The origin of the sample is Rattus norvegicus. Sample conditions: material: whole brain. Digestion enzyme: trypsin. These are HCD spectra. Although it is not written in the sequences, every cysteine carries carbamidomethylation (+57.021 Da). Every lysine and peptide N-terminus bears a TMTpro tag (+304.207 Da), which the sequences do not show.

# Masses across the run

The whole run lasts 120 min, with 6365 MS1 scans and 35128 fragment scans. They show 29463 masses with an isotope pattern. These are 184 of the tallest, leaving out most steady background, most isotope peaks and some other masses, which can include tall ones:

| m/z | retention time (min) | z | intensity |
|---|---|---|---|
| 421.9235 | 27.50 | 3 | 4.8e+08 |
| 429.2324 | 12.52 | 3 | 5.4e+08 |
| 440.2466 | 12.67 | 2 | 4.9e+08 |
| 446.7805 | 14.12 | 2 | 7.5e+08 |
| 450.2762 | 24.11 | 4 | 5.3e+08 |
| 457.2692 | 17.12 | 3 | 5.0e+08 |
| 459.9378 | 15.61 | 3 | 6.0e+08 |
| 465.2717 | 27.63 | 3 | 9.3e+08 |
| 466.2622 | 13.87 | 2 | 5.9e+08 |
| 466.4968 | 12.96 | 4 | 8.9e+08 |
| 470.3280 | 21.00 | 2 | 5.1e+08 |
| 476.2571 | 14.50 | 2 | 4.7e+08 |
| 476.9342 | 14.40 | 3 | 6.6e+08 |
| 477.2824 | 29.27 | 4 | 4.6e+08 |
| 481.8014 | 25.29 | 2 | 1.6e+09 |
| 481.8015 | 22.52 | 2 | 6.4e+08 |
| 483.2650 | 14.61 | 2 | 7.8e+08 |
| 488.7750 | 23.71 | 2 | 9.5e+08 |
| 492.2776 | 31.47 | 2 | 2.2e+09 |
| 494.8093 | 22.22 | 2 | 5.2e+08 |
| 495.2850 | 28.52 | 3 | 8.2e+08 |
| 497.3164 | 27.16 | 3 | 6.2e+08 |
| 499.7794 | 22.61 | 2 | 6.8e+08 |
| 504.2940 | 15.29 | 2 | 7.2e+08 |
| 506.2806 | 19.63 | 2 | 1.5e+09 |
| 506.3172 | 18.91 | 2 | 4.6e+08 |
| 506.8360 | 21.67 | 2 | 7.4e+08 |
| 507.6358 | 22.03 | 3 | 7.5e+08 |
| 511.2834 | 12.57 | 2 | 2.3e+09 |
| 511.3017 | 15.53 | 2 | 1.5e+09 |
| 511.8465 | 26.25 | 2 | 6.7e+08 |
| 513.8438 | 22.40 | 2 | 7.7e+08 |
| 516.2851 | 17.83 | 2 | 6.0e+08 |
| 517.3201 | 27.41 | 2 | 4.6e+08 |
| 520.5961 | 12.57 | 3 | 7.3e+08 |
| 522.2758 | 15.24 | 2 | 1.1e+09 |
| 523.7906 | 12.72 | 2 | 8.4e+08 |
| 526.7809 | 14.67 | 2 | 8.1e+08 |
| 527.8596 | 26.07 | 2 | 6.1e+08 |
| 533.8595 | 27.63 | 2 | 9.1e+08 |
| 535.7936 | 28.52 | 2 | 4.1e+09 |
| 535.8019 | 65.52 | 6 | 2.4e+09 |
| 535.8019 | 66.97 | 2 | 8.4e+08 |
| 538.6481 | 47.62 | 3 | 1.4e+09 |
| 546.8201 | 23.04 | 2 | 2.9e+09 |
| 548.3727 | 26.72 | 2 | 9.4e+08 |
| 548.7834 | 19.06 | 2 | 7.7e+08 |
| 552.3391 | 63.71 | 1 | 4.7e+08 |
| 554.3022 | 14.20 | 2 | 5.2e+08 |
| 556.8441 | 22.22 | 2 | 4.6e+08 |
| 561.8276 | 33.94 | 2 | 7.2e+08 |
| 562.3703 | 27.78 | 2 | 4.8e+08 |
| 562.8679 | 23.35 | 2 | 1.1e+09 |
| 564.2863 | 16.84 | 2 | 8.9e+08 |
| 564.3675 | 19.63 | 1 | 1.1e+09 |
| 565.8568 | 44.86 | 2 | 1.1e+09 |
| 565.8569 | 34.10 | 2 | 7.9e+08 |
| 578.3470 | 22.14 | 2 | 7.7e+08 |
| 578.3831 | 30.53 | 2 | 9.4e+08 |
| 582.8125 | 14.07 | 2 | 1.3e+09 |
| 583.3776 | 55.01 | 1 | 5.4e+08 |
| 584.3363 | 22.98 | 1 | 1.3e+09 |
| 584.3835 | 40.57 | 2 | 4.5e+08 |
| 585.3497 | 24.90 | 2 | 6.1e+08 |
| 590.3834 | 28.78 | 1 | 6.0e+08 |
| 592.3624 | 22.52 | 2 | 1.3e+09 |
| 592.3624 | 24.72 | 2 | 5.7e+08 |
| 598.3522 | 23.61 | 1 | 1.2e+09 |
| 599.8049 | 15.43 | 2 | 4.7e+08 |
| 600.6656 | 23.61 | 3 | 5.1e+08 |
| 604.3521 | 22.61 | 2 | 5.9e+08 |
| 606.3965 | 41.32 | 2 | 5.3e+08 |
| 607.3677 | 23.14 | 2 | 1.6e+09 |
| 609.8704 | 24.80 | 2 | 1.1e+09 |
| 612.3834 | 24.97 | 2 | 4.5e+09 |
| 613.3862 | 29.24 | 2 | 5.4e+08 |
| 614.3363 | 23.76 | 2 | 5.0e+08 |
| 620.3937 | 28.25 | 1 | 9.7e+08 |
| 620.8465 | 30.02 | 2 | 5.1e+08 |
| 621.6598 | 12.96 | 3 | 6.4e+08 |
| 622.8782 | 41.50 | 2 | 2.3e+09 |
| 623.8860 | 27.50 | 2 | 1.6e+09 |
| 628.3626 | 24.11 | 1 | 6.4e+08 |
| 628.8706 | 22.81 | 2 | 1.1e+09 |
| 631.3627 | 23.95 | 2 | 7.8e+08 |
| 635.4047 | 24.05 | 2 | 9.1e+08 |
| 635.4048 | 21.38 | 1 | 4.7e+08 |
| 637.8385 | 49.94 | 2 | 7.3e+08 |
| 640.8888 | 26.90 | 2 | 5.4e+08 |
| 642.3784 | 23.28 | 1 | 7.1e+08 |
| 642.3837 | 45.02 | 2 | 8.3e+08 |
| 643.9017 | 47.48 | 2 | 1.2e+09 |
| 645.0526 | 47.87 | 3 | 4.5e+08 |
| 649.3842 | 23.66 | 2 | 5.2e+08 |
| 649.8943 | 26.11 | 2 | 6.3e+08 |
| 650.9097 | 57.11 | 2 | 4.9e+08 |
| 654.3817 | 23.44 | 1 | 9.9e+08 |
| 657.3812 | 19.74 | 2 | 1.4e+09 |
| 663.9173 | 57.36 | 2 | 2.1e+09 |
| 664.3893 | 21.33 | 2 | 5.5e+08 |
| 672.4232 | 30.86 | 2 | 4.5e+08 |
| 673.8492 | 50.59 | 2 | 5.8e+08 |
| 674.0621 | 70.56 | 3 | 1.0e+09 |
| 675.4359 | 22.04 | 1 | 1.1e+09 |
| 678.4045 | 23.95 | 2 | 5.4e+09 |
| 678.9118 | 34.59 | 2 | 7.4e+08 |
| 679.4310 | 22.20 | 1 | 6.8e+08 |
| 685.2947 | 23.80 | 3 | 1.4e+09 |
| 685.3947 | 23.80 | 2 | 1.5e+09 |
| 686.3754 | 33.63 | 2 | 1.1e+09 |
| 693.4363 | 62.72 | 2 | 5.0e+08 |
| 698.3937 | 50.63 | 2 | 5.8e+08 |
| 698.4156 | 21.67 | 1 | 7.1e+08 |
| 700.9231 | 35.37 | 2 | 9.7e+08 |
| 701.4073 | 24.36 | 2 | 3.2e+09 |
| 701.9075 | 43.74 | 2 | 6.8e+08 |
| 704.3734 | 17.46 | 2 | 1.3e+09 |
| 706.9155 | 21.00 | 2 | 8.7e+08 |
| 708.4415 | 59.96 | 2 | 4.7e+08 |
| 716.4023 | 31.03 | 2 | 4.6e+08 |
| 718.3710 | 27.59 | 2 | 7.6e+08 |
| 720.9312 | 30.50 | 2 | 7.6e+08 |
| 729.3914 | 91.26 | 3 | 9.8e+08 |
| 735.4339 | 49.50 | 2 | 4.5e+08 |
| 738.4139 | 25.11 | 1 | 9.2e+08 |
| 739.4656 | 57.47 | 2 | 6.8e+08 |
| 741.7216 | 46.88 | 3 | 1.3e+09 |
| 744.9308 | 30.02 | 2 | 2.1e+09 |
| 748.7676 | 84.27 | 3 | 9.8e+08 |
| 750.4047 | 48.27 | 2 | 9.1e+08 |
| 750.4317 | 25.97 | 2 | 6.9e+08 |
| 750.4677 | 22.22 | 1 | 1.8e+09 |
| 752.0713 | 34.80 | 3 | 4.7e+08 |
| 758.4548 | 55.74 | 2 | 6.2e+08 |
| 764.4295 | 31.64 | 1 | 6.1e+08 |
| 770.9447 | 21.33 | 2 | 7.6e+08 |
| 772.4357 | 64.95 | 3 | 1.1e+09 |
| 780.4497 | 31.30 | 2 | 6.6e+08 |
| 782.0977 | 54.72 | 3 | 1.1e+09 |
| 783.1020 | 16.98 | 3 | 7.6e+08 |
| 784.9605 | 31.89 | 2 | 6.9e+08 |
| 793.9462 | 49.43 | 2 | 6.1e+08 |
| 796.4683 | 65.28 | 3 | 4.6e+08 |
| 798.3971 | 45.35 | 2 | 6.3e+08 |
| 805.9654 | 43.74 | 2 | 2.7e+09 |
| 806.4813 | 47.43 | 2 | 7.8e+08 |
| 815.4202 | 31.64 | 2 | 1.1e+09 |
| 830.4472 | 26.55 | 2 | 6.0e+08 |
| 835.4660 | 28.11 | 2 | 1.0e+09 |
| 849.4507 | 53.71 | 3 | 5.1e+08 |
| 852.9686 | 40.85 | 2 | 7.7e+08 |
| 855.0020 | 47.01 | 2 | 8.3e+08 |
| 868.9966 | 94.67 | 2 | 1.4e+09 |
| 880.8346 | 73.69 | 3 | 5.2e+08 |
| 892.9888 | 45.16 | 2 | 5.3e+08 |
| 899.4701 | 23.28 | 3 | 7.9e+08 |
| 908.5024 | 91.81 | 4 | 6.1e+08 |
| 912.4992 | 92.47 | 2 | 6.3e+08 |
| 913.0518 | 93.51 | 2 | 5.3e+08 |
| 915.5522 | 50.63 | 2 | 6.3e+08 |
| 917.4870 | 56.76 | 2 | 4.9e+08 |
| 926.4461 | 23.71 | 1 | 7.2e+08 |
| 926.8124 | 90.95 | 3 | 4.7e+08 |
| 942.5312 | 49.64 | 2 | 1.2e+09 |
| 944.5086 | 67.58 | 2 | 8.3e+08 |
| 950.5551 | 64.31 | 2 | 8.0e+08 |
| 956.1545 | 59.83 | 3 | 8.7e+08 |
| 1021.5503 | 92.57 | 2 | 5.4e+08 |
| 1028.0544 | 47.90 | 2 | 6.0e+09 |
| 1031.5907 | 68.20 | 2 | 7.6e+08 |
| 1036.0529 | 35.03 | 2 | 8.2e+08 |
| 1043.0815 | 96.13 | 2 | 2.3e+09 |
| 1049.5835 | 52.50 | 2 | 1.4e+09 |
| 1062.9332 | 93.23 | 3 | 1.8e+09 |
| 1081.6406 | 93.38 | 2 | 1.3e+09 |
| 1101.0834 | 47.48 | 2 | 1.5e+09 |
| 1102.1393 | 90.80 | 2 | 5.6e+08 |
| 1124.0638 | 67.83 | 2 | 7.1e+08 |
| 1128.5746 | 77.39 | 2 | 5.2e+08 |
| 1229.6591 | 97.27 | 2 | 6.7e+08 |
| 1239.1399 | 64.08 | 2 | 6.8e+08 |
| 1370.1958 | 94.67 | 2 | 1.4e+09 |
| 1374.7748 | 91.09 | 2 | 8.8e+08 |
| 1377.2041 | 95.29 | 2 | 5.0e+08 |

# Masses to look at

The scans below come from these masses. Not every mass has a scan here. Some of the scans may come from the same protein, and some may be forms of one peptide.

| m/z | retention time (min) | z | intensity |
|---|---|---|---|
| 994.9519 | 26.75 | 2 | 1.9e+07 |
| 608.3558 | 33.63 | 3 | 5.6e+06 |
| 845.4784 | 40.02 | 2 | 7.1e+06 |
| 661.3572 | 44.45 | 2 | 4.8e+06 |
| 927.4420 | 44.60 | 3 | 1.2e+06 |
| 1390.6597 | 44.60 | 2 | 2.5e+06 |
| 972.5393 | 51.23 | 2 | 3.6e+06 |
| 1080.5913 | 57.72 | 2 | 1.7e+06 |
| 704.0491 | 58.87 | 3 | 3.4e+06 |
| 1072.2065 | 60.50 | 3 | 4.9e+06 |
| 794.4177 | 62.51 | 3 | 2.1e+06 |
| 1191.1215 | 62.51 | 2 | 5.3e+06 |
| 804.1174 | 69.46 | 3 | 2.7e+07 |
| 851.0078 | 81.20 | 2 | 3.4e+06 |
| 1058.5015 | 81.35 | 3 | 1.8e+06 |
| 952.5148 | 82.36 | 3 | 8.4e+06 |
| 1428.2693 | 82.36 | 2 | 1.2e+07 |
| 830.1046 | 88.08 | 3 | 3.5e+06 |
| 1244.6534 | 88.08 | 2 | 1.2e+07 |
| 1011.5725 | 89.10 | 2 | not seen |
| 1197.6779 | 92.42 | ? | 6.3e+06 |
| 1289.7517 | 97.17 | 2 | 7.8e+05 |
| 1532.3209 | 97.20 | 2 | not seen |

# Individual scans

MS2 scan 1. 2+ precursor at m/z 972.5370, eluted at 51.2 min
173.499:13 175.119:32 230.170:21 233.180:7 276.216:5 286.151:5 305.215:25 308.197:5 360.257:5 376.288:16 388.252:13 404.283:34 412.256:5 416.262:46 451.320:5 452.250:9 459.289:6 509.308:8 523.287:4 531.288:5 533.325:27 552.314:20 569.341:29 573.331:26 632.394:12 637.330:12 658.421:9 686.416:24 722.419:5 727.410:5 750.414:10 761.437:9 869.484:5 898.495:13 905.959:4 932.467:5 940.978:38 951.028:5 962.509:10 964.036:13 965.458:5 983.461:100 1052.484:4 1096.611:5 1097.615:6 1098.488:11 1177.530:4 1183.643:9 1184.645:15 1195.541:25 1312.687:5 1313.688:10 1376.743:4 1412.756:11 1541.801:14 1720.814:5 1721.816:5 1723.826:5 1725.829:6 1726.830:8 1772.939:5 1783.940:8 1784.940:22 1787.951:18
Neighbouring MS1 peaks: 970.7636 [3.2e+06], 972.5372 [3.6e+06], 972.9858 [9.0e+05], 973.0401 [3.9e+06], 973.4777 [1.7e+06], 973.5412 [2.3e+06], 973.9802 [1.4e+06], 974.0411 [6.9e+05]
Peptide: VEVESGGLAAGTPPLSR (confident, 99%)
Peak labels: 175.119 (y1), 569.341 (y5), 727.410 (y7), 869.484 (y9), 1096.611 (y12), 1183.643 (y13), 1312.687 (y14), 404.283 (b1), 533.325 (b2), 632.394 (b3), 761.437 (b4), 962.509 (b7), 552.314 (y5-NH3), 376.288 (a1), 964.036 (precursor-NH3^2+), 308.197 (PPL internal), 305.215 (tag ion), 1097.615 (y12 iso1)

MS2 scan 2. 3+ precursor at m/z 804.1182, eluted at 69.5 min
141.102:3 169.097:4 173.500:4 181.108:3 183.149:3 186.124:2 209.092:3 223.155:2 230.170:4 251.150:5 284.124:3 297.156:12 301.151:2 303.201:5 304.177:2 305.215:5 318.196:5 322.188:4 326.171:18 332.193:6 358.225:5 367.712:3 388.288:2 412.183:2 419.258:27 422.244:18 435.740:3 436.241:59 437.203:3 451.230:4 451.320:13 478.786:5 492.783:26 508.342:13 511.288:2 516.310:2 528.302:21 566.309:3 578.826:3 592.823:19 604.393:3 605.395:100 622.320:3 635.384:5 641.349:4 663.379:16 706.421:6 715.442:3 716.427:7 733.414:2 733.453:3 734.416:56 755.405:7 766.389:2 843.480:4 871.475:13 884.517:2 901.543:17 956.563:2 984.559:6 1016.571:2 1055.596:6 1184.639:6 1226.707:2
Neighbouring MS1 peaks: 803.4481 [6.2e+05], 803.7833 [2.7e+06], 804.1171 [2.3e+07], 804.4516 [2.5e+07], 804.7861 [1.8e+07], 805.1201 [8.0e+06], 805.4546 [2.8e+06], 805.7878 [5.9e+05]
Peptide: NPFAHLAEPLDPAQPGK (confident, 99%)
Peak labels: 451.320 (y1), 508.342 (y2), 605.395 (y3), 303.201 (y3^2+), 733.453 (y4), 901.543 (y6), 1016.571 (y7), 1226.707 (y9), 419.258 (b1), 516.310 (b2), 663.379 (b3), 734.416 (b4), 871.475 (b5), 436.241 (b5^2+), 984.559 (b6), 492.783 (b6^2+), 1055.596 (b7), 528.302 (b7^2+), 1184.639 (b8), 592.823 (b8^2+), 641.349 (b9^2+), 755.405 (b11^2+), 715.442 (y4-H2O), 716.427 (y4-NH3), 884.517 (y6-NH3), 635.384 (a3), 706.421 (a4), 843.480 (a5), 956.563 (a6), 141.102 (PA-CO internal), 169.097 (PA internal), 223.155 (HL-CO internal), 251.150 (HL internal), 284.124 (DPA internal), 297.156 (PAQ internal), 322.188 (AHL internal), 326.171 (PLD internal), 412.183 (DPAQ internal), 451.230 (HLAE internal), 566.309 (PFAHL internal), 622.320 (PLDPAQ internal), 305.215 (tag ion)

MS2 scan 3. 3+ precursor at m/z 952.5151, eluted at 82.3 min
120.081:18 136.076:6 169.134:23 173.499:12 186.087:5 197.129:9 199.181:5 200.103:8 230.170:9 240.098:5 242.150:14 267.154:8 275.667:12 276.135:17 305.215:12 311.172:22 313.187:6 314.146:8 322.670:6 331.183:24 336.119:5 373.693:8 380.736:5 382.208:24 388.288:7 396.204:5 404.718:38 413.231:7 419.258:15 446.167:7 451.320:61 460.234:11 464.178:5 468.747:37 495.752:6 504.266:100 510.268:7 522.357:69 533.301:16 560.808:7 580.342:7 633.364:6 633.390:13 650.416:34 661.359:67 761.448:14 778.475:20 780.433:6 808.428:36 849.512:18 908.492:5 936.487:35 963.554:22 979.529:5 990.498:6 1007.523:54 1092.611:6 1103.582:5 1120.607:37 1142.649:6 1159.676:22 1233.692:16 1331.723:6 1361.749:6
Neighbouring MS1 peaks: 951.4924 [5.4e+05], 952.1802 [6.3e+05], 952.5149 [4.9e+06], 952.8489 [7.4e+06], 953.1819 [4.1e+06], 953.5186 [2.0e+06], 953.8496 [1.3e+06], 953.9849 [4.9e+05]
Peptide: NNQFQALLQYGDPVNAQQAK (confident, 99%)
Peak labels: 451.320 (y1), 522.357 (y2), 650.416 (y3), 778.475 (y4), 849.512 (y5), 963.554 (y6), 1159.676 (y8), 580.342 (y8^2+), 1331.723 (y10), 419.258 (b1), 533.301 (b2), 661.359 (b3), 808.428 (b4), 936.487 (b5), 1007.523 (b6), 1120.607 (b7), 1233.692 (b8), 1361.749 (b9), 633.390 (y3-NH3), 761.448 (y4-NH3), 1142.649 (y8-NH3), 990.498 (b6-NH3), 1103.582 (b7-NH3), 633.364 (a3), 780.433 (a4), 908.492 (a5), 979.529 (a6), 1092.611 (a7), 169.134 (PV-CO internal), 186.087 (NA internal), 197.129 (PV internal), 200.103 (QA internal), 242.150 (LQ internal), 276.135 (QF internal), 311.172 (PVN internal), 313.187 (QAL internal), 314.146 (NAQ internal), 336.119 (YGD internal), 382.208 (PVNA internal), 464.178 (QYGD internal), 510.268 (PVNAQ internal), 120.081 (imm(F)), 136.076 (imm(Y)), 305.215 (tag ion)

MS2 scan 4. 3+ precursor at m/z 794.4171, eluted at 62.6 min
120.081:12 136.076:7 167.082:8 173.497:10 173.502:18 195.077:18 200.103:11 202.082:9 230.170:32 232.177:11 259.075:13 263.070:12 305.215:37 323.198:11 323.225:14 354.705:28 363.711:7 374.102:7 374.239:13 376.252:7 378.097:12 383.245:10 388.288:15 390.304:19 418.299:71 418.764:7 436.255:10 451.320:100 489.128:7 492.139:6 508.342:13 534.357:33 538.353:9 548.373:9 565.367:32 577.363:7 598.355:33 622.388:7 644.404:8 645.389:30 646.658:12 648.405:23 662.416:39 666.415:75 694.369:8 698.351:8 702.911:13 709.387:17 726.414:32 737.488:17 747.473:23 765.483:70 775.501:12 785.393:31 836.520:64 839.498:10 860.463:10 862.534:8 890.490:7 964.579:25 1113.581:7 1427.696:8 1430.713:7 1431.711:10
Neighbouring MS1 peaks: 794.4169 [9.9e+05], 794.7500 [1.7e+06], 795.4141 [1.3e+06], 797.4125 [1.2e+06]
Peptide: IFTVAQM(ox)DDNSIQM(ox)K (confident, 99%)
Peak labels: 451.320 (y1), 598.355 (y2), 726.414 (y3), 363.711 (y3^2+), 839.498 (y4), 418.299 (b1), 565.367 (b2), 666.415 (b3), 765.483 (b4), 836.520 (b5), 964.579 (b6), 534.357 (y2-CH4SO), 662.416 (y3-CH4SO), 709.387 (y3-NH3), 775.501 (y4-CH4SO), 862.534 (y5-CH4SO), 648.405 (b3-H2O), 747.473 (b4-H2O), 390.304 (a1), 737.488 (a4), 200.103 (AQ internal), 202.082 (NS internal), 263.070 (M(ox)D internal), 378.097 (M(ox)DD internal), 492.139 (M(ox)DDN internal), 120.081 (imm(F)), 305.215 (tag ion)

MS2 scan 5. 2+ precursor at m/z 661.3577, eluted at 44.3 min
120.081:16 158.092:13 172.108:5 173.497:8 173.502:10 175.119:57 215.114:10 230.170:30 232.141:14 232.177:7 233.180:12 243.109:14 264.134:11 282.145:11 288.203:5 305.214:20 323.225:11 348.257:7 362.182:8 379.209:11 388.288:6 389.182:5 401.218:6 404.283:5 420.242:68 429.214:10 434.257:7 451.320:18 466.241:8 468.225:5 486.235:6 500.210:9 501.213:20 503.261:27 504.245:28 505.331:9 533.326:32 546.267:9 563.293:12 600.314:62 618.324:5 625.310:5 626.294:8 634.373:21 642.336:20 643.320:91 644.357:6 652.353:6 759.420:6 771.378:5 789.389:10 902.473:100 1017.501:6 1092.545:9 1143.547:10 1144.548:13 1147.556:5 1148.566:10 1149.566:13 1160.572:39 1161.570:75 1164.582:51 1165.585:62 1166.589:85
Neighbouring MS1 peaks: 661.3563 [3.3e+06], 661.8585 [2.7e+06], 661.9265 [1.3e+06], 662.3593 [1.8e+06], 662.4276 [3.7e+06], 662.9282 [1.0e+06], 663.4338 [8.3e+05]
Peptide: DLEPPSFGR (confident, 99%)
Peak labels: 175.119 (y1), 232.141 (y2), 379.209 (y3), 466.241 (y4), 563.293 (y5), 789.389 (y7), 902.473 (y8), 420.242 (b1), 533.326 (b2), 759.420 (b4), 158.092 (y1-NH3), 215.114 (y2-NH3), 362.182 (y3-NH3), 546.267 (y5-NH3), 642.336 (y6-H2O), 643.320 (y6-NH3), 771.378 (y7-H2O), 644.357 (b3-H2O), 505.331 (a2), 634.373 (a3), 652.353 (precursor-H2O^2+), 264.134 (PPS-H2O internal), 282.145 (PPS internal), 389.182 (PSFG internal), 429.214 (PPSF internal), 486.235 (PPSFG internal), 120.081 (imm(F)), 305.214 (tag ion)

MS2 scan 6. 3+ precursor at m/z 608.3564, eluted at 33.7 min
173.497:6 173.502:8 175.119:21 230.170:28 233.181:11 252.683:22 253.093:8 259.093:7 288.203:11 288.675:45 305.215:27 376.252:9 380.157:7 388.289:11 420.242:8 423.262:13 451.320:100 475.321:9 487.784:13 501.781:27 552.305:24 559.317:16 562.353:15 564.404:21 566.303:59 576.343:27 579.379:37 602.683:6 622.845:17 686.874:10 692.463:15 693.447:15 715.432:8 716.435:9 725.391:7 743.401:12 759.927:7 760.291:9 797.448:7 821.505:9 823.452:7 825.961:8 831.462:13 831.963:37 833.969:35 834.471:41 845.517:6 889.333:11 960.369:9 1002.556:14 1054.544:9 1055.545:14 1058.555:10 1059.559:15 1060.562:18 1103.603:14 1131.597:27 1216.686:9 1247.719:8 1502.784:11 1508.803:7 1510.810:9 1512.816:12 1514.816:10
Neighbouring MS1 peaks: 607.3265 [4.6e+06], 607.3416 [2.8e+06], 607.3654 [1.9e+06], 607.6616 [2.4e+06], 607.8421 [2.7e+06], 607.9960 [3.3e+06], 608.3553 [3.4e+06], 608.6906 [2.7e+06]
Peptide: RDPSLEEIQK (confident, 99%)
Peak labels: 451.320 (y1), 579.379 (y2), 692.463 (y3), 821.505 (y4), 1247.719 (y8), 576.343 (b2), 288.675 (b2^2+), 1002.556 (b6), 501.781 (b6^2+), 1131.597 (b7), 566.303 (b7^2+), 622.845 (b8^2+), 686.874 (b9^2+), 562.353 (y2-NH3), 559.317 (b2-NH3), 743.401 (b4-NH3), 1103.603 (a7), 602.683 (precursor-NH3^3+), 259.093 (EE internal), 305.215 (tag ion)

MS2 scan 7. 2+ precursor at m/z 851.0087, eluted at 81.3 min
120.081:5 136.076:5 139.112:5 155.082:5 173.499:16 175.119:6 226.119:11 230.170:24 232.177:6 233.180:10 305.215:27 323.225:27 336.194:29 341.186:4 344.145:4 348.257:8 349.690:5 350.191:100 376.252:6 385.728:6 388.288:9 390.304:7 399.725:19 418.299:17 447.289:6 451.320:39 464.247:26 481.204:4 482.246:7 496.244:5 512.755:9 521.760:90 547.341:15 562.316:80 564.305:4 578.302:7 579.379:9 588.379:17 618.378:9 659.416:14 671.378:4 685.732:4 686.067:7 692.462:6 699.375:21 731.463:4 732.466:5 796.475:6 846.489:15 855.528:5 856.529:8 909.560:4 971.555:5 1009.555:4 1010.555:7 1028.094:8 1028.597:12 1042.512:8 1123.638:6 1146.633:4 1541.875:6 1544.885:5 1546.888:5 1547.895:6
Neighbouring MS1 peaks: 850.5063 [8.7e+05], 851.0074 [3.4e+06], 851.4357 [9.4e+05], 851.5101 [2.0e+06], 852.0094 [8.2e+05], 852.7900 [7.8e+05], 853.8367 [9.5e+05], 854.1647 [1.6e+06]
Peptide: LEALDYLQK (confident, 99%)
Peak labels: 451.320 (y1), 579.379 (y2), 692.462 (y3), 855.528 (y4), 418.299 (b1), 547.341 (b2), 618.378 (b3), 731.463 (b4), 846.489 (b5), 1009.555 (b6), 390.304 (a1), 136.076 (imm(Y)), 305.215 (tag ion)

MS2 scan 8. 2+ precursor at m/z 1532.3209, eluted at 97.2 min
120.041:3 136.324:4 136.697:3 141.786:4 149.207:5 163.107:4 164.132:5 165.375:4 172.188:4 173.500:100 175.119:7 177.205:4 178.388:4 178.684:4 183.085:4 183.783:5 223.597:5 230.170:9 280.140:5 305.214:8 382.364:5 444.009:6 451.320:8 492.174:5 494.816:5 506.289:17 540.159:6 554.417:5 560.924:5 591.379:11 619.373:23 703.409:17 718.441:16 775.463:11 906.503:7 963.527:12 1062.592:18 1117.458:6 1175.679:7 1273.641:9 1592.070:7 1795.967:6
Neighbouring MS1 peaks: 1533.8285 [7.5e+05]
Peptide: SNLVGMGVIPLEYLPGETADSLGLTGR (fairly confident, 90%)
Peak labels: 175.119 (y1), 703.409 (y7), 1273.641 (y13), 506.289 (b2), 619.373 (b3), 718.441 (b4), 775.463 (b5), 906.503 (b6), 963.527 (b7), 1062.592 (b8), 1175.679 (b9), 591.379 (a3), 305.214 (tag ion)

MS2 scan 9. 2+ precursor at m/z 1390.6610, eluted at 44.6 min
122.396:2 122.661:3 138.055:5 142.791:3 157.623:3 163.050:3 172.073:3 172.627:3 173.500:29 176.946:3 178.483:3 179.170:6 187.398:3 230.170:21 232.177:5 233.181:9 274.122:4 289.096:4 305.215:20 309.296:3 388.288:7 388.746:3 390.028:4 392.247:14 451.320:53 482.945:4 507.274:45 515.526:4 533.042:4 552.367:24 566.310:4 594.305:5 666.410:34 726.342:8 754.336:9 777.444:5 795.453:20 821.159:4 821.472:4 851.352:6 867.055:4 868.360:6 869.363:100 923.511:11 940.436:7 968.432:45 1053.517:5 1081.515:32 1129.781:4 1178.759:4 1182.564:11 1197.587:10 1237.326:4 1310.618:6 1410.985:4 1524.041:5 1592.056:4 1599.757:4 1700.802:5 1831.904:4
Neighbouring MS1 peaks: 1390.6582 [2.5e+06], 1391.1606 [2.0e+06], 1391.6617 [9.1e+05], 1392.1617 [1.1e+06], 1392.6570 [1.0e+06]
Peptide: SDSCDVLTGACLNCQENTK (confident, 99%)
Peak labels: 451.320 (y1), 552.367 (y2), 666.410 (y3), 795.453 (y4), 923.511 (y5), 1197.587 (y7), 392.247 (b1), 507.274 (b2), 594.305 (b3), 754.336 (b4), 869.363 (b5), 968.432 (b6), 1081.515 (b7), 1182.564 (b8), 1310.618 (b10), 777.444 (y4-H2O), 851.352 (b5-H2O), 566.310 (a3), 726.342 (a4), 940.436 (a6), 1053.517 (a7), 274.122 (CL internal), 289.096 (CQ internal), 305.215 (tag ion)

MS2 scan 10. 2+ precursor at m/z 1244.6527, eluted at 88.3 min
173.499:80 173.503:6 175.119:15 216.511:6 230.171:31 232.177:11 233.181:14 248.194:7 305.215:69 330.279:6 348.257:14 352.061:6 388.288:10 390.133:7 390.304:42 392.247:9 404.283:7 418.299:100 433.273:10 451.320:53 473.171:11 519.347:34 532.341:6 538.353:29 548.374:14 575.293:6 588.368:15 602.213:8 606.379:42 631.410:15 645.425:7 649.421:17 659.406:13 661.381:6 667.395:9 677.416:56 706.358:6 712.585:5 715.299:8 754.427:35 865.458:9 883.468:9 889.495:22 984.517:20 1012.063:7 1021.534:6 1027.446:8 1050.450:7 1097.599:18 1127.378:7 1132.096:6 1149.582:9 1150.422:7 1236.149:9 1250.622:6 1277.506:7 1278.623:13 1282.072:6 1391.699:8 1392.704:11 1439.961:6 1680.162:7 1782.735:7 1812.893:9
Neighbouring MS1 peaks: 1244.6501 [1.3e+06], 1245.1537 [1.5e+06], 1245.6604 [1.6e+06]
Peptide: ITSAPDMEEILTESESK (confident, 99%)
Peak labels: 451.320 (y1), 538.353 (y2), 667.395 (y3), 754.427 (y4), 883.468 (y5), 984.517 (y6), 1097.599 (y7), 418.299 (b1), 519.347 (b2), 606.379 (b3), 677.416 (b4), 889.495 (b6), 1149.582 (b8), 1278.623 (b9), 1391.699 (b10), 865.458 (y5-H2O), 588.368 (b3-H2O), 659.406 (b4-H2O), 390.304 (a1), 649.421 (a4), 1250.622 (a9), 1236.149 (precursor-NH3^2+), 390.133 (MEE internal), 473.171 (PDME internal), 602.213 (PDMEE internal), 715.299 (PDMEEI internal), 305.215 (tag ion), 1392.704 (b10 iso1)

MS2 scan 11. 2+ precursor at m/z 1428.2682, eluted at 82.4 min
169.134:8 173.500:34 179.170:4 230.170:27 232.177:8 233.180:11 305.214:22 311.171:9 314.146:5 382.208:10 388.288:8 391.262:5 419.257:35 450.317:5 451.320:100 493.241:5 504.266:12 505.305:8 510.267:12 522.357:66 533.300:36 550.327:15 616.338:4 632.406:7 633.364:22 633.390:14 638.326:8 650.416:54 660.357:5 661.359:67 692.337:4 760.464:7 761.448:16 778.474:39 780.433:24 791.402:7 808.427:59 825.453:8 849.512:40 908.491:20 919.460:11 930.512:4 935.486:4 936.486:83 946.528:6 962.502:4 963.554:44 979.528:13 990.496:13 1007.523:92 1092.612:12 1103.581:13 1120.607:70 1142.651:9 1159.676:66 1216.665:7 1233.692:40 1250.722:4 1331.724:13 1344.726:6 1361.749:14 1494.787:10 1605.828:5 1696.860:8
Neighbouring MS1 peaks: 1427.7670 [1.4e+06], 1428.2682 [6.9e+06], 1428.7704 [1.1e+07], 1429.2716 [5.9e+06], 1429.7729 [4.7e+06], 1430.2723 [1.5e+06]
Same neutral mass as scan 3, at another charge and at about the same time. The peaks in common include that scan's y1, y2, y3, y4, y5, y6, y8 and y10.
Peptide: NNQFQALLQYGDPVNAQQAK (confident, 99%)
Peak labels: 451.320 (y1), 522.357 (y2), 650.416 (y3), 778.474 (y4), 849.512 (y5), 963.554 (y6), 1159.676 (y8), 1331.724 (y10), 1494.787 (y11), 419.257 (b1), 533.300 (b2), 661.359 (b3), 808.427 (b4), 936.486 (b5), 1007.523 (b6), 1120.607 (b7), 1233.692 (b8), 1361.749 (b9), 1696.860 (b12), 632.406 (y3-H2O), 633.390 (y3-NH3), 760.464 (y4-H2O), 761.448 (y4-NH3), 946.528 (y6-NH3), 1142.651 (y8-NH3), 1605.828 (y12-NH3), 791.402 (b4-NH3), 919.460 (b5-NH3), 990.496 (b6-NH3), 1103.581 (b7-NH3), 1216.665 (b8-NH3), 1344.726 (b9-NH3), 391.262 (a1), 505.305 (a2), 633.364 (a3), 780.433 (a4), 908.491 (a5), 979.528 (a6), 1092.612 (a7), 311.171 (PVN internal), 314.146 (NAQ internal), 382.208 (PVNA internal), 510.267 (PVNAQ internal), 638.326 (PVNAQQ internal), 305.214 (tag ion)

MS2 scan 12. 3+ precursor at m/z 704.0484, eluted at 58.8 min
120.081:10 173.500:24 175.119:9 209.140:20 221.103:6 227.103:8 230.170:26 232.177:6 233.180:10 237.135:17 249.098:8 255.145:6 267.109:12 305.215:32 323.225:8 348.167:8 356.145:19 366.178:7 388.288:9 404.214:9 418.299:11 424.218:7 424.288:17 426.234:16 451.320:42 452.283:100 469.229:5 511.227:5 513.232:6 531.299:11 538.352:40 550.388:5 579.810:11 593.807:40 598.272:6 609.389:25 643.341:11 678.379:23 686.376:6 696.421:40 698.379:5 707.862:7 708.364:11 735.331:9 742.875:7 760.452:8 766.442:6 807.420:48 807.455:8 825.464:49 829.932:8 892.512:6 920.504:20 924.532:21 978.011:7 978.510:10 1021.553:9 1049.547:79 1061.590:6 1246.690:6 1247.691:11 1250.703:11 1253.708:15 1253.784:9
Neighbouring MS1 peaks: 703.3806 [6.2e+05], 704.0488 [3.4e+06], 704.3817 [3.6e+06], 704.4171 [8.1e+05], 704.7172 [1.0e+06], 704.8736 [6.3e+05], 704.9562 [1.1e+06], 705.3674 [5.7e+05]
Peptide: FPEELEHVESASK (confident, 99%)
Peak labels: 451.320 (y1), 538.352 (y2), 609.389 (y3), 696.421 (y4), 825.464 (y5), 924.532 (y6), 1061.590 (y7), 531.299 (y7^2+), 829.932 (y12^2+), 452.283 (b1), 678.379 (b3), 807.420 (b4), 920.504 (b5), 1049.547 (b6), 593.807 (b7^2+), 643.341 (b8^2+), 707.862 (b9^2+), 807.455 (y5-H2O), 708.364 (y10-NH3^2+), 424.288 (a1), 892.512 (a5), 1021.553 (a6), 698.379 (precursor-NH3^3+), 209.140 (HV-CO internal), 227.103 (PE internal), 237.135 (HV internal), 249.098 (EH-H2O internal), 267.109 (EH internal), 348.167 (EHV-H2O internal), 356.145 (PEE internal), 366.178 (EHV internal), 469.229 (PEEL internal), 598.272 (PEELE internal), 735.331 (PEELEH internal), 120.081 (imm(F)), 305.215 (tag ion)

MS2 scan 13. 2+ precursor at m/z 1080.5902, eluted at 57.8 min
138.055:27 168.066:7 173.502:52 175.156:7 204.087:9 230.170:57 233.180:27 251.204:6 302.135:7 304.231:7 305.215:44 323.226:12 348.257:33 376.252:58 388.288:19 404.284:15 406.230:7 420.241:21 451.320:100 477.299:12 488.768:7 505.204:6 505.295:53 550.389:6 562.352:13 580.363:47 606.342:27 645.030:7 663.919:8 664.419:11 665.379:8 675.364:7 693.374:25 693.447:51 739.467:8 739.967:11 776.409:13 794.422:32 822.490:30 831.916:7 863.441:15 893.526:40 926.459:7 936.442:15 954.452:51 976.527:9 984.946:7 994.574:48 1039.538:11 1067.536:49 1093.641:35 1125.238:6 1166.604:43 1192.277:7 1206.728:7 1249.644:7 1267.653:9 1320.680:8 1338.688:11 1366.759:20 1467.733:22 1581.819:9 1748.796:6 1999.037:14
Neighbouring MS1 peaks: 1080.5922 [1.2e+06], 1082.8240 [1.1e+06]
Peptide: AETSTCIVTAEIEK (confident, 99%)
Peak labels: 451.320 (y1), 580.363 (y2), 693.447 (y3), 822.490 (y4), 893.526 (y5), 994.574 (y6), 1093.641 (y7), 1206.728 (y8), 1366.759 (y9), 376.252 (b1), 505.295 (b2), 606.342 (b3), 693.374 (b4), 794.422 (b5), 954.452 (b6), 1067.536 (b7), 1166.604 (b8), 1267.653 (b9), 1338.688 (b10), 1467.733 (b11), 562.352 (y2-H2O), 675.364 (b4-H2O), 776.409 (b5-H2O), 936.442 (b6-H2O), 1249.644 (b9-H2O), 1320.680 (b10-H2O), 348.257 (a1), 477.299 (a2), 665.379 (a4), 926.459 (a6), 1039.538 (a7), 302.135 (TAE internal), 305.215 (tag ion)

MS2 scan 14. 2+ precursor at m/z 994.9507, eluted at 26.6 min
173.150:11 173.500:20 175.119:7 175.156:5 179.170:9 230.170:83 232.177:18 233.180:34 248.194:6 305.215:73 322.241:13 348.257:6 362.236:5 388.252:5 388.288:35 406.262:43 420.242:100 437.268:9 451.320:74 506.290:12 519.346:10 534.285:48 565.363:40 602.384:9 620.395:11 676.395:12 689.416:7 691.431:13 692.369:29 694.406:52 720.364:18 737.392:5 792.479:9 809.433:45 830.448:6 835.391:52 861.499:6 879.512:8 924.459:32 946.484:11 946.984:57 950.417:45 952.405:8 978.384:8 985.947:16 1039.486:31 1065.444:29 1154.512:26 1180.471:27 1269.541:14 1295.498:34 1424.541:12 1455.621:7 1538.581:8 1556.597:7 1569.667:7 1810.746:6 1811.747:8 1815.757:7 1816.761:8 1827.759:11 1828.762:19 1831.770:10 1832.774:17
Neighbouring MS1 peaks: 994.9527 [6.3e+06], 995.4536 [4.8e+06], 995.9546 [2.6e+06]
Peptide: DNWDDDDDENK (confident, 99%)
Peak labels: 451.320 (y1), 565.363 (y2), 694.406 (y3), 809.433 (y4), 924.459 (y5), 1039.486 (y6), 1154.512 (y7), 1269.541 (y8), 1455.621 (y9), 1569.667 (y10), 420.242 (b1), 534.285 (b2), 720.364 (b3), 835.391 (b4), 950.417 (b5), 1065.444 (b6), 1180.471 (b7), 1295.498 (b8), 1424.541 (b9), 1538.581 (b10), 676.395 (y3-H2O), 506.290 (a2), 692.369 (a3), 985.947 (precursor-H2O^2+), 305.215 (tag ion)

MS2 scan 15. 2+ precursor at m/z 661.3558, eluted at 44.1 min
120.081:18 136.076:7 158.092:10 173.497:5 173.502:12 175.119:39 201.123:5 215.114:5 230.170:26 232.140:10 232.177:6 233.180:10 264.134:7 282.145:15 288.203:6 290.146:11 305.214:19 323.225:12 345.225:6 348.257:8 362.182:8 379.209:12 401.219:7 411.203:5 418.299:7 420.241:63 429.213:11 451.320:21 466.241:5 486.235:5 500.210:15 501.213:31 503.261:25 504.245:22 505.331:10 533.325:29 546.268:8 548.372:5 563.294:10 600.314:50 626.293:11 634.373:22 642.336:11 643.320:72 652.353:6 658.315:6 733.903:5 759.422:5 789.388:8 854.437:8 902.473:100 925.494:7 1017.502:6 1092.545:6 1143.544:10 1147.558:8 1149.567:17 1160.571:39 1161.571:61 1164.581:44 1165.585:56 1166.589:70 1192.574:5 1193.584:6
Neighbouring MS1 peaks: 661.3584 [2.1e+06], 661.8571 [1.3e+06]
Same precursor as scan 5 and at about the same time. Shared peaks include that scan's b4, y1, y2, y3, y4, y5, y7 and y8.
Peptide: DLEPPSFGR (confident, 99%)
Peak labels: 175.119 (y1), 232.140 (y2), 379.209 (y3), 466.241 (y4), 563.294 (y5), 789.388 (y7), 902.473 (y8), 420.241 (b1), 533.325 (b2), 759.422 (b4), 158.092 (y1-NH3), 215.114 (y2-NH3), 362.182 (y3-NH3), 546.268 (y5-NH3), 642.336 (y6-H2O), 643.320 (y6-NH3), 925.494 (b6-H2O), 505.331 (a2), 634.373 (a3), 652.353 (precursor-H2O^2+), 264.134 (PPS-H2O internal), 282.145 (PPS internal), 429.213 (PPSF internal), 486.235 (PPSFG internal), 120.081 (imm(F)), 305.214 (tag ion)

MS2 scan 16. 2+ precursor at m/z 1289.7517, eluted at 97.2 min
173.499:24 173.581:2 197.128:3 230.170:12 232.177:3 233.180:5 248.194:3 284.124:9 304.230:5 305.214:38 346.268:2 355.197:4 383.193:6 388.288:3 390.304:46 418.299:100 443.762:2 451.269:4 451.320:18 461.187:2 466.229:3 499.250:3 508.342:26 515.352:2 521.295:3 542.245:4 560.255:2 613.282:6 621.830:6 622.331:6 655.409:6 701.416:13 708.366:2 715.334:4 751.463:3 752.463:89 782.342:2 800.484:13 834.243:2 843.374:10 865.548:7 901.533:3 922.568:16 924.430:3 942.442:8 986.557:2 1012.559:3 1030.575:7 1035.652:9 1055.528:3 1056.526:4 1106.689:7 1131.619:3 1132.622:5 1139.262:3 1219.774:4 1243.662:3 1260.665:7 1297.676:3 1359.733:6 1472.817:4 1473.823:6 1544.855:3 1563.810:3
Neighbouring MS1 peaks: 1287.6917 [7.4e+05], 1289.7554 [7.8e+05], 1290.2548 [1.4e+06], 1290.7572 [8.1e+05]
Peptide: LPGEVTETEVIALGLPFGK (confident, 99%)
Peak labels: 451.320 (y1), 508.342 (y2), 655.409 (y3), 752.463 (y4), 865.548 (y5), 922.568 (y6), 1035.652 (y7), 1106.689 (y8), 1219.774 (y9), 418.299 (b1), 515.352 (b2), 701.416 (b4), 800.484 (b5), 901.533 (b6), 1030.575 (b7), 1131.619 (b8), 1260.665 (b9), 1359.733 (b10), 1472.817 (b11), 1012.559 (b7-H2O), 390.304 (a1), 284.124 (PGE internal), 383.193 (PGEV internal), 461.187 (TETE internal), 613.282 (PGEVTE internal), 305.214 (tag ion), 1473.823 (b11 iso1)

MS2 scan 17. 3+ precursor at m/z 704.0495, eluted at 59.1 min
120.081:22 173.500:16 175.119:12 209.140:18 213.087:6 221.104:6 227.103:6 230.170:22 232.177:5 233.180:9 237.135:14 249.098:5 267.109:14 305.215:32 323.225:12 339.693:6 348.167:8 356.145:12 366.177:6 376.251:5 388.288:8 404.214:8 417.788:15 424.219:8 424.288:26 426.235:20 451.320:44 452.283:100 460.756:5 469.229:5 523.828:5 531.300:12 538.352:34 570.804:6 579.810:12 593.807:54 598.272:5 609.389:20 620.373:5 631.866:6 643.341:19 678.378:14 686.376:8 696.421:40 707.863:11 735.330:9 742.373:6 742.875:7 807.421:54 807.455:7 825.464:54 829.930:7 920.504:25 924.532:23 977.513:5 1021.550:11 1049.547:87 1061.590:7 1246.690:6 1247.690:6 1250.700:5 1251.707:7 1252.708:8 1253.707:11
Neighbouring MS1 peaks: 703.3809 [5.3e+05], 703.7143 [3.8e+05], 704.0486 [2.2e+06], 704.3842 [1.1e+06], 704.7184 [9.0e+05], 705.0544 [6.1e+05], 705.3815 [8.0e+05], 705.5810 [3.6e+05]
Same precursor as scan 12 and at about the same time. The peaks in common include that scan's y2, y3, y4, y5, y6, y7, y7^2+ and y12^2+.
Peptide: FPEELEHVESASK (confident, 99%)
Peak labels: 451.320 (y1), 538.352 (y2), 609.389 (y3), 696.421 (y4), 825.464 (y5), 924.532 (y6), 1061.590 (y7), 531.300 (y7^2+), 829.930 (y12^2+), 452.283 (b1), 678.378 (b3), 807.421 (b4), 920.504 (b5), 1049.547 (b6), 593.807 (b7^2+), 643.341 (b8^2+), 707.863 (b9^2+), 807.455 (y5-H2O), 742.373 (b10-H2O^2+), 424.288 (a1), 1021.550 (a6), 209.140 (HV-CO internal), 227.103 (PE internal), 237.135 (HV internal), 249.098 (EH-H2O internal), 267.109 (EH internal), 348.167 (EHV-H2O internal), 356.145 (PEE internal), 366.177 (EHV internal), 469.229 (PEEL internal), 598.272 (PEELE internal), 735.330 (PEELEH internal), 120.081 (imm(F)), 305.215 (tag ion), 742.875 (b10-H2O^2+ iso1)

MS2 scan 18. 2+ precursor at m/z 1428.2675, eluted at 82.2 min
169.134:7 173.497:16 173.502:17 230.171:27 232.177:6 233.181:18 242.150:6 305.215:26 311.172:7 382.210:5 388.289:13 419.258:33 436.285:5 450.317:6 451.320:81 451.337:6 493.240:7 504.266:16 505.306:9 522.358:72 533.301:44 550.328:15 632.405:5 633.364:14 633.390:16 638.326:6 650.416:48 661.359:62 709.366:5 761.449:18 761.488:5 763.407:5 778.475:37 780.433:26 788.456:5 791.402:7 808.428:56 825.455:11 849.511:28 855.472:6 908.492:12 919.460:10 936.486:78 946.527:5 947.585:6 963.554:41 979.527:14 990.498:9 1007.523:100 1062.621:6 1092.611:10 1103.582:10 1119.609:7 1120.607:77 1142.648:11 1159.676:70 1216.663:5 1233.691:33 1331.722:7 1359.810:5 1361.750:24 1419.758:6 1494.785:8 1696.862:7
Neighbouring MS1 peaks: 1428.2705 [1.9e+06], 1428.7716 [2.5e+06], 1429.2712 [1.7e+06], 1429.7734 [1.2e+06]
The same precursor as scan 11 and at about the same time. The peaks in common include scan 11's y2, y3, y4, y5, y6, y8, y10 and y11.
Peptide: NNQFQALLQYGDPVNAQQAK (confident, 99%)
Peak labels: 451.320 (y1), 522.358 (y2), 650.416 (y3), 778.475 (y4), 849.511 (y5), 963.554 (y6), 1062.621 (y7), 1159.676 (y8), 1331.722 (y10), 1494.785 (y11), 419.258 (b1), 533.301 (b2), 661.359 (b3), 808.428 (b4), 936.486 (b5), 1007.523 (b6), 1120.607 (b7), 1233.691 (b8), 1361.750 (b9), 1696.862 (b12), 632.405 (y3-H2O), 633.390 (y3-NH3), 761.449 (y4-NH3), 946.527 (y6-NH3), 1142.648 (y8-NH3), 791.402 (b4-NH3), 919.460 (b5-NH3), 990.498 (b6-NH3), 1103.582 (b7-NH3), 1216.663 (b8-NH3), 505.306 (a2), 633.364 (a3), 780.433 (a4), 908.492 (a5), 979.527 (a6), 1092.611 (a7), 1419.758 (precursor-NH3^2+), 242.150 (LQ internal), 311.172 (PVN internal), 382.210 (PVNA internal), 638.326 (PVNAQQ internal), 305.215 (tag ion)

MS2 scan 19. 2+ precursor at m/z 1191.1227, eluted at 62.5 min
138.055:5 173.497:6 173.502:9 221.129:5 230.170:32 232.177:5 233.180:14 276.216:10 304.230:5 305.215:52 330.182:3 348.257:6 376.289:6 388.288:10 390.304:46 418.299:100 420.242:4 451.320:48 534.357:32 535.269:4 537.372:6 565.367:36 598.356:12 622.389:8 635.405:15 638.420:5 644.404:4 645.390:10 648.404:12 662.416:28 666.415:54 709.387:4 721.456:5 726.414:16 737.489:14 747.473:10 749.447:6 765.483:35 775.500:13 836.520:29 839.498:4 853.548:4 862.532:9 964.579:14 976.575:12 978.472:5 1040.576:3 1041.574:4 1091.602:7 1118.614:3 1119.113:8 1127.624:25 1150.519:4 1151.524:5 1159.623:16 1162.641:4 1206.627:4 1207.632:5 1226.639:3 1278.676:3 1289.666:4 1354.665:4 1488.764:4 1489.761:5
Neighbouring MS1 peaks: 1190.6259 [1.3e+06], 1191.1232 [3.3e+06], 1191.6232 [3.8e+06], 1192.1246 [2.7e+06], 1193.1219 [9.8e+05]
Same neutral mass as scan 4, in a different charge state and at about the same time. Recurring here: scan 4's b3, b4, b5, b6, y1, y2, y3 and y4.
Peptide: IFTVAQM(ox)DDNSIQM(ox)K (confident, 99%)
Peak labels: 451.320 (y1), 598.356 (y2), 726.414 (y3), 839.498 (y4), 1040.576 (y6), 418.299 (b1), 565.367 (b2), 666.415 (b3), 765.483 (b4), 836.520 (b5), 964.579 (b6), 1226.639 (b8), 534.357 (y2-CH4SO), 662.416 (y3-CH4SO), 709.387 (y3-NH3), 775.500 (y4-CH4SO), 862.532 (y5-CH4SO), 976.575 (y6-CH4SO), 1091.602 (y7-CH4SO), 1206.627 (y8-CH4SO), 648.404 (b3-H2O), 747.473 (b4-H2O), 1162.641 (b8-CH4SO), 390.304 (a1), 537.372 (a2), 638.420 (a3), 737.489 (a4), 305.215 (tag ion), 1041.574 (y6 iso1), 1207.632 (y8-CH4SO iso1)

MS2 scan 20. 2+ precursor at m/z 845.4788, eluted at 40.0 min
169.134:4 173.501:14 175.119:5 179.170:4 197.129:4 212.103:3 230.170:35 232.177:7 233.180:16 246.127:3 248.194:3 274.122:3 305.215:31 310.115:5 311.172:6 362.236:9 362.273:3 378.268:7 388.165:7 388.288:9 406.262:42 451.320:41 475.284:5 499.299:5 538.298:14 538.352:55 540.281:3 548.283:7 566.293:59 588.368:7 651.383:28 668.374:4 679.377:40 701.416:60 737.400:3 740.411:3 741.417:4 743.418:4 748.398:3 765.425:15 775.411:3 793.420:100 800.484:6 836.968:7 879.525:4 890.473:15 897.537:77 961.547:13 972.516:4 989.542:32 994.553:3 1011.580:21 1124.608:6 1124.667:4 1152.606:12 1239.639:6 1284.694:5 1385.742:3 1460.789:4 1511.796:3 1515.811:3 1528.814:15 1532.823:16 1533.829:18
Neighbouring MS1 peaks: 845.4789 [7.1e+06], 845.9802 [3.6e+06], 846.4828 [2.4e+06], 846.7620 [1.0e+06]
Peptide: TCINPVYSK (confident, 99%)
Peak labels: 451.320 (y1), 538.352 (y2), 701.416 (y3), 800.484 (y4), 897.537 (y5), 1011.580 (y6), 1124.667 (y7), 1284.694 (y8), 406.262 (b1), 566.293 (b2), 679.377 (b3), 793.420 (b4), 890.473 (b5), 989.542 (b6), 1152.606 (b7), 1239.639 (b8), 879.525 (y5-H2O), 994.553 (y6-NH3), 548.283 (b2-H2O), 775.411 (b4-H2O), 972.516 (b6-NH3), 378.268 (a1), 538.298 (a2), 651.383 (a3), 765.425 (a4), 961.547 (a6), 1124.608 (a7), 836.968 (precursor-NH3^2+), 169.134 (PV-CO internal), 197.129 (PV internal), 212.103 (NP internal), 246.127 (CI-CO internal), 274.122 (CI internal), 311.172 (NPV internal), 388.165 (CIN internal), 305.215 (tag ion)

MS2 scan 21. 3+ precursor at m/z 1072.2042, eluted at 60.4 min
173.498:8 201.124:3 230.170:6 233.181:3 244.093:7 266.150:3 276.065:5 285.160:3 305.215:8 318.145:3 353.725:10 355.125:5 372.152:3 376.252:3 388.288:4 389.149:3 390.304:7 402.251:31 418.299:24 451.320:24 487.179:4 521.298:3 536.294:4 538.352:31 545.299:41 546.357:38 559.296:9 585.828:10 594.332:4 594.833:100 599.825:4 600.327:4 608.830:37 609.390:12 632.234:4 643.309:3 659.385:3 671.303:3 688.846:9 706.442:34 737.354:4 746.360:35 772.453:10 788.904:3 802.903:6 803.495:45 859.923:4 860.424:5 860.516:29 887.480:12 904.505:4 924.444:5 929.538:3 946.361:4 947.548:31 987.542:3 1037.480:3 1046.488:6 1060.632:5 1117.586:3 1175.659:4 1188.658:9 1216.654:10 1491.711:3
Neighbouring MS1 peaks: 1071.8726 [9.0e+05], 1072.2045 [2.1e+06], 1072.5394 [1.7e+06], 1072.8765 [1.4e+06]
Peptide: IQPEDM(ox)FVCDINEQDISGPPASK (confident, 99%)
Peak labels: 451.320 (y1), 538.352 (y2), 609.390 (y3), 706.442 (y4), 353.725 (y4^2+), 803.495 (y5), 402.251 (y5^2+), 860.516 (y6), 947.548 (y7), 1060.632 (y8), 1175.659 (y9), 418.299 (b1), 546.357 (b2), 772.453 (b4), 887.480 (b5), 929.538 (y7-H2O), 1117.586 (b7-CH4SO), 1216.654 (b8-CH4SO), 1491.711 (b10-CH4SO), 390.304 (a1), 201.124 (IS internal), 244.093 (NE internal), 266.150 (PPA internal), 276.065 (CD internal), 372.152 (NEQ internal), 389.149 (CDI internal), 487.179 (NEQD internal), 305.215 (tag ion)

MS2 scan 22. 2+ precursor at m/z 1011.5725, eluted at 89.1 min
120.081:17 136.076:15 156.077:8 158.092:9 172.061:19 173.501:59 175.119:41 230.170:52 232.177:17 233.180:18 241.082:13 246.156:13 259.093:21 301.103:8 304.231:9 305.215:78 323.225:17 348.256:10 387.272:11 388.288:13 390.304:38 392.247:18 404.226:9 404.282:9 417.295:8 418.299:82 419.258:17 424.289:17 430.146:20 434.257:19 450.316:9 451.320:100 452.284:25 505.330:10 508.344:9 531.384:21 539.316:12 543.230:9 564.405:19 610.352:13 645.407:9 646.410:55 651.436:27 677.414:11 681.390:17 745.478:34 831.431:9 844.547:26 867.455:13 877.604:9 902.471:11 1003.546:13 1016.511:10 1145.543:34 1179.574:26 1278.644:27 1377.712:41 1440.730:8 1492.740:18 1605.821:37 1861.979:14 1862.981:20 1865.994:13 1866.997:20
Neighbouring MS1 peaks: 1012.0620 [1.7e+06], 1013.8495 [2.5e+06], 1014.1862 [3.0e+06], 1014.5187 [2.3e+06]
Peptide: FSAAGEYDILSIK (confident, 99%)
Peak labels: 451.320 (y1), 564.405 (y2), 651.436 (y3), 877.604 (y5), 452.284 (b1), 539.316 (b2), 610.352 (b3), 681.390 (b4), 867.455 (b6), 1145.543 (b8), 1440.730 (b11-H2O), 424.289 (a1), 120.081 (imm(F)), 136.076 (imm(Y)), 305.215 (tag ion)

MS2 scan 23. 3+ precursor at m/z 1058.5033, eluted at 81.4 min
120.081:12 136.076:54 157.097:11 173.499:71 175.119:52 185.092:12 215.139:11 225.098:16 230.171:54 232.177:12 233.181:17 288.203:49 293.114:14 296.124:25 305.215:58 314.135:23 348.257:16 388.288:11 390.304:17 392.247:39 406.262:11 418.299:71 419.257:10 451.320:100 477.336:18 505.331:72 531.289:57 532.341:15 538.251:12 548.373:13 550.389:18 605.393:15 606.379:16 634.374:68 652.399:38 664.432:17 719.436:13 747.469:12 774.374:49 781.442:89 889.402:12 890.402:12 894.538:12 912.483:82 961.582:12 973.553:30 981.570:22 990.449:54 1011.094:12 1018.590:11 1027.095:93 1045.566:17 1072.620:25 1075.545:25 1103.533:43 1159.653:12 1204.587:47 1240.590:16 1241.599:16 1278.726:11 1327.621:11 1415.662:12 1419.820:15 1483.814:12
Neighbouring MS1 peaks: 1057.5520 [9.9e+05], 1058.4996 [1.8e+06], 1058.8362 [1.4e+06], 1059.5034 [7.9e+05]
Peptide: SIFEMYEPSELESSHLTDQDNEIR (confident, 99%)
Peak labels: 175.119 (y1), 288.203 (y2), 531.289 (y4), 774.374 (y6), 889.402 (y7), 990.449 (y8), 1103.533 (y9), 1240.590 (y10), 1327.621 (y11), 392.247 (b1), 505.331 (b2), 652.399 (b3), 781.442 (b4), 912.483 (b5), 1075.545 (b6), 1204.587 (b7), 477.336 (a2), 157.097 (PS-CO internal), 185.092 (PS internal), 215.139 (LT internal), 225.098 (SH internal), 293.114 (YE internal), 296.124 (EPS-H2O internal), 314.135 (EPS internal), 120.081 (imm(F)), 136.076 (imm(Y)), 305.215 (tag ion), 890.402 (y7 iso1), 1241.599 (y10 iso1)

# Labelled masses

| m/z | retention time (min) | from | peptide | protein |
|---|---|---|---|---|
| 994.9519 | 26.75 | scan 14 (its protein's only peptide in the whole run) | DNWDDDDDENK | Eif3j (rests on one peptide) |
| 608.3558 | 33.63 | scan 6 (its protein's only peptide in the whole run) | RDPSLEEIQK | Stmn4 (rests on one peptide) |
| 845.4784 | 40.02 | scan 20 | TCINPVYSK | Cpne4 |
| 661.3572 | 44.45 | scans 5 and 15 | DLEPPSFGR | Tsc22d4 |
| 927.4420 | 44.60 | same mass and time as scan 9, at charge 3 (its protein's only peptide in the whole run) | SDSCDVLTGACLNCQENTK | Megf9 (rests on one peptide) |
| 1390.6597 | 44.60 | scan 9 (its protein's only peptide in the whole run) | SDSCDVLTGACLNCQENTK | Megf9 (rests on one peptide) |
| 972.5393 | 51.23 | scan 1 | VEVESGGLAAGTPPLSR | Tsc22d4 |
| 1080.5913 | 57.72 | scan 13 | AETSTCIVTAEIEK | Phf20l1 |
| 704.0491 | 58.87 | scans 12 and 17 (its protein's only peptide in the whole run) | FPEELEHVESASK | Diaph2 (rests on one peptide) |
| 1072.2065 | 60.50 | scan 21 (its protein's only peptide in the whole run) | IQPEDM(ox)FVCDINEQDISGPPASK | Apip (rests on one peptide) |
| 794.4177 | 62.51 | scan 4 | IFTVAQM(ox)DDNSIQM(ox)K | Slc12a5 (or a close relative) |
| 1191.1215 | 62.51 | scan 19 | IFTVAQM(ox)DDNSIQM(ox)K | Slc12a5 (or a close relative) |
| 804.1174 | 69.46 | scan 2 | NPFAHLAEPLDPAQPGK | Aco1 |
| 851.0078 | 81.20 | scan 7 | LEALDYLQK | Phf20l1 |
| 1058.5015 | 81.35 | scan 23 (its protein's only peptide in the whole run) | SIFEMYEPSELESSHLTDQDNEIR | Supt6h (rests on one peptide) |
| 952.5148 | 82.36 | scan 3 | NNQFQALLQYGDPVNAQQAK | Ptbp2 |
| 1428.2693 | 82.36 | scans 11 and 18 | NNQFQALLQYGDPVNAQQAK | Ptbp2 |
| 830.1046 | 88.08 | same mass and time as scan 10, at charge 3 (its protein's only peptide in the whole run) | ITSAPDMEEILTESESK | Tsnax (rests on one peptide) |
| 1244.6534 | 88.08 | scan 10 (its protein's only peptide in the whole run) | ITSAPDMEEILTESESK | Tsnax (rests on one peptide) |
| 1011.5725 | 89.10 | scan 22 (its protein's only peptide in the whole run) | FSAAGEYDILSIK | Fat1 (rests on one peptide) |
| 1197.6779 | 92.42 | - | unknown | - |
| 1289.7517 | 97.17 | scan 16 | LPGEVTETEVIALGLPFGK | Ptbp2 |
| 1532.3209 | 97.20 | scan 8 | SNLVGMGVIPLEYLPGETADSLGLTGR | Aco1 |

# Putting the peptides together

- Scans 1, 5 and 15: 2 peptides of TSC22 domain family protein 4 (Tsc22d4, Q3B8N7). These scans cover residues 99-107 and 212-228 of its 387 residues.
- Scans 2 and 8: 2 peptides of Cytoplasmic aconitate hydratase (Aco1, Q63270). These scans cover residues 3-19 and 806-832 of its 889 residues.
- Scans 3, 11, 16 and 18: 2 peptides of Polypyrimidine tract-binding protein 2 (Ptbp2, Q66H20). These scans cover residues 66-84 and 216-235 of its 531 residues.
- Scans 7 and 13: 2 peptides of PHD finger protein 20-like protein 1 (Phf20l1, Q4V9H5). These scans cover residues 19-27 and 216-229 of its 1015 residues.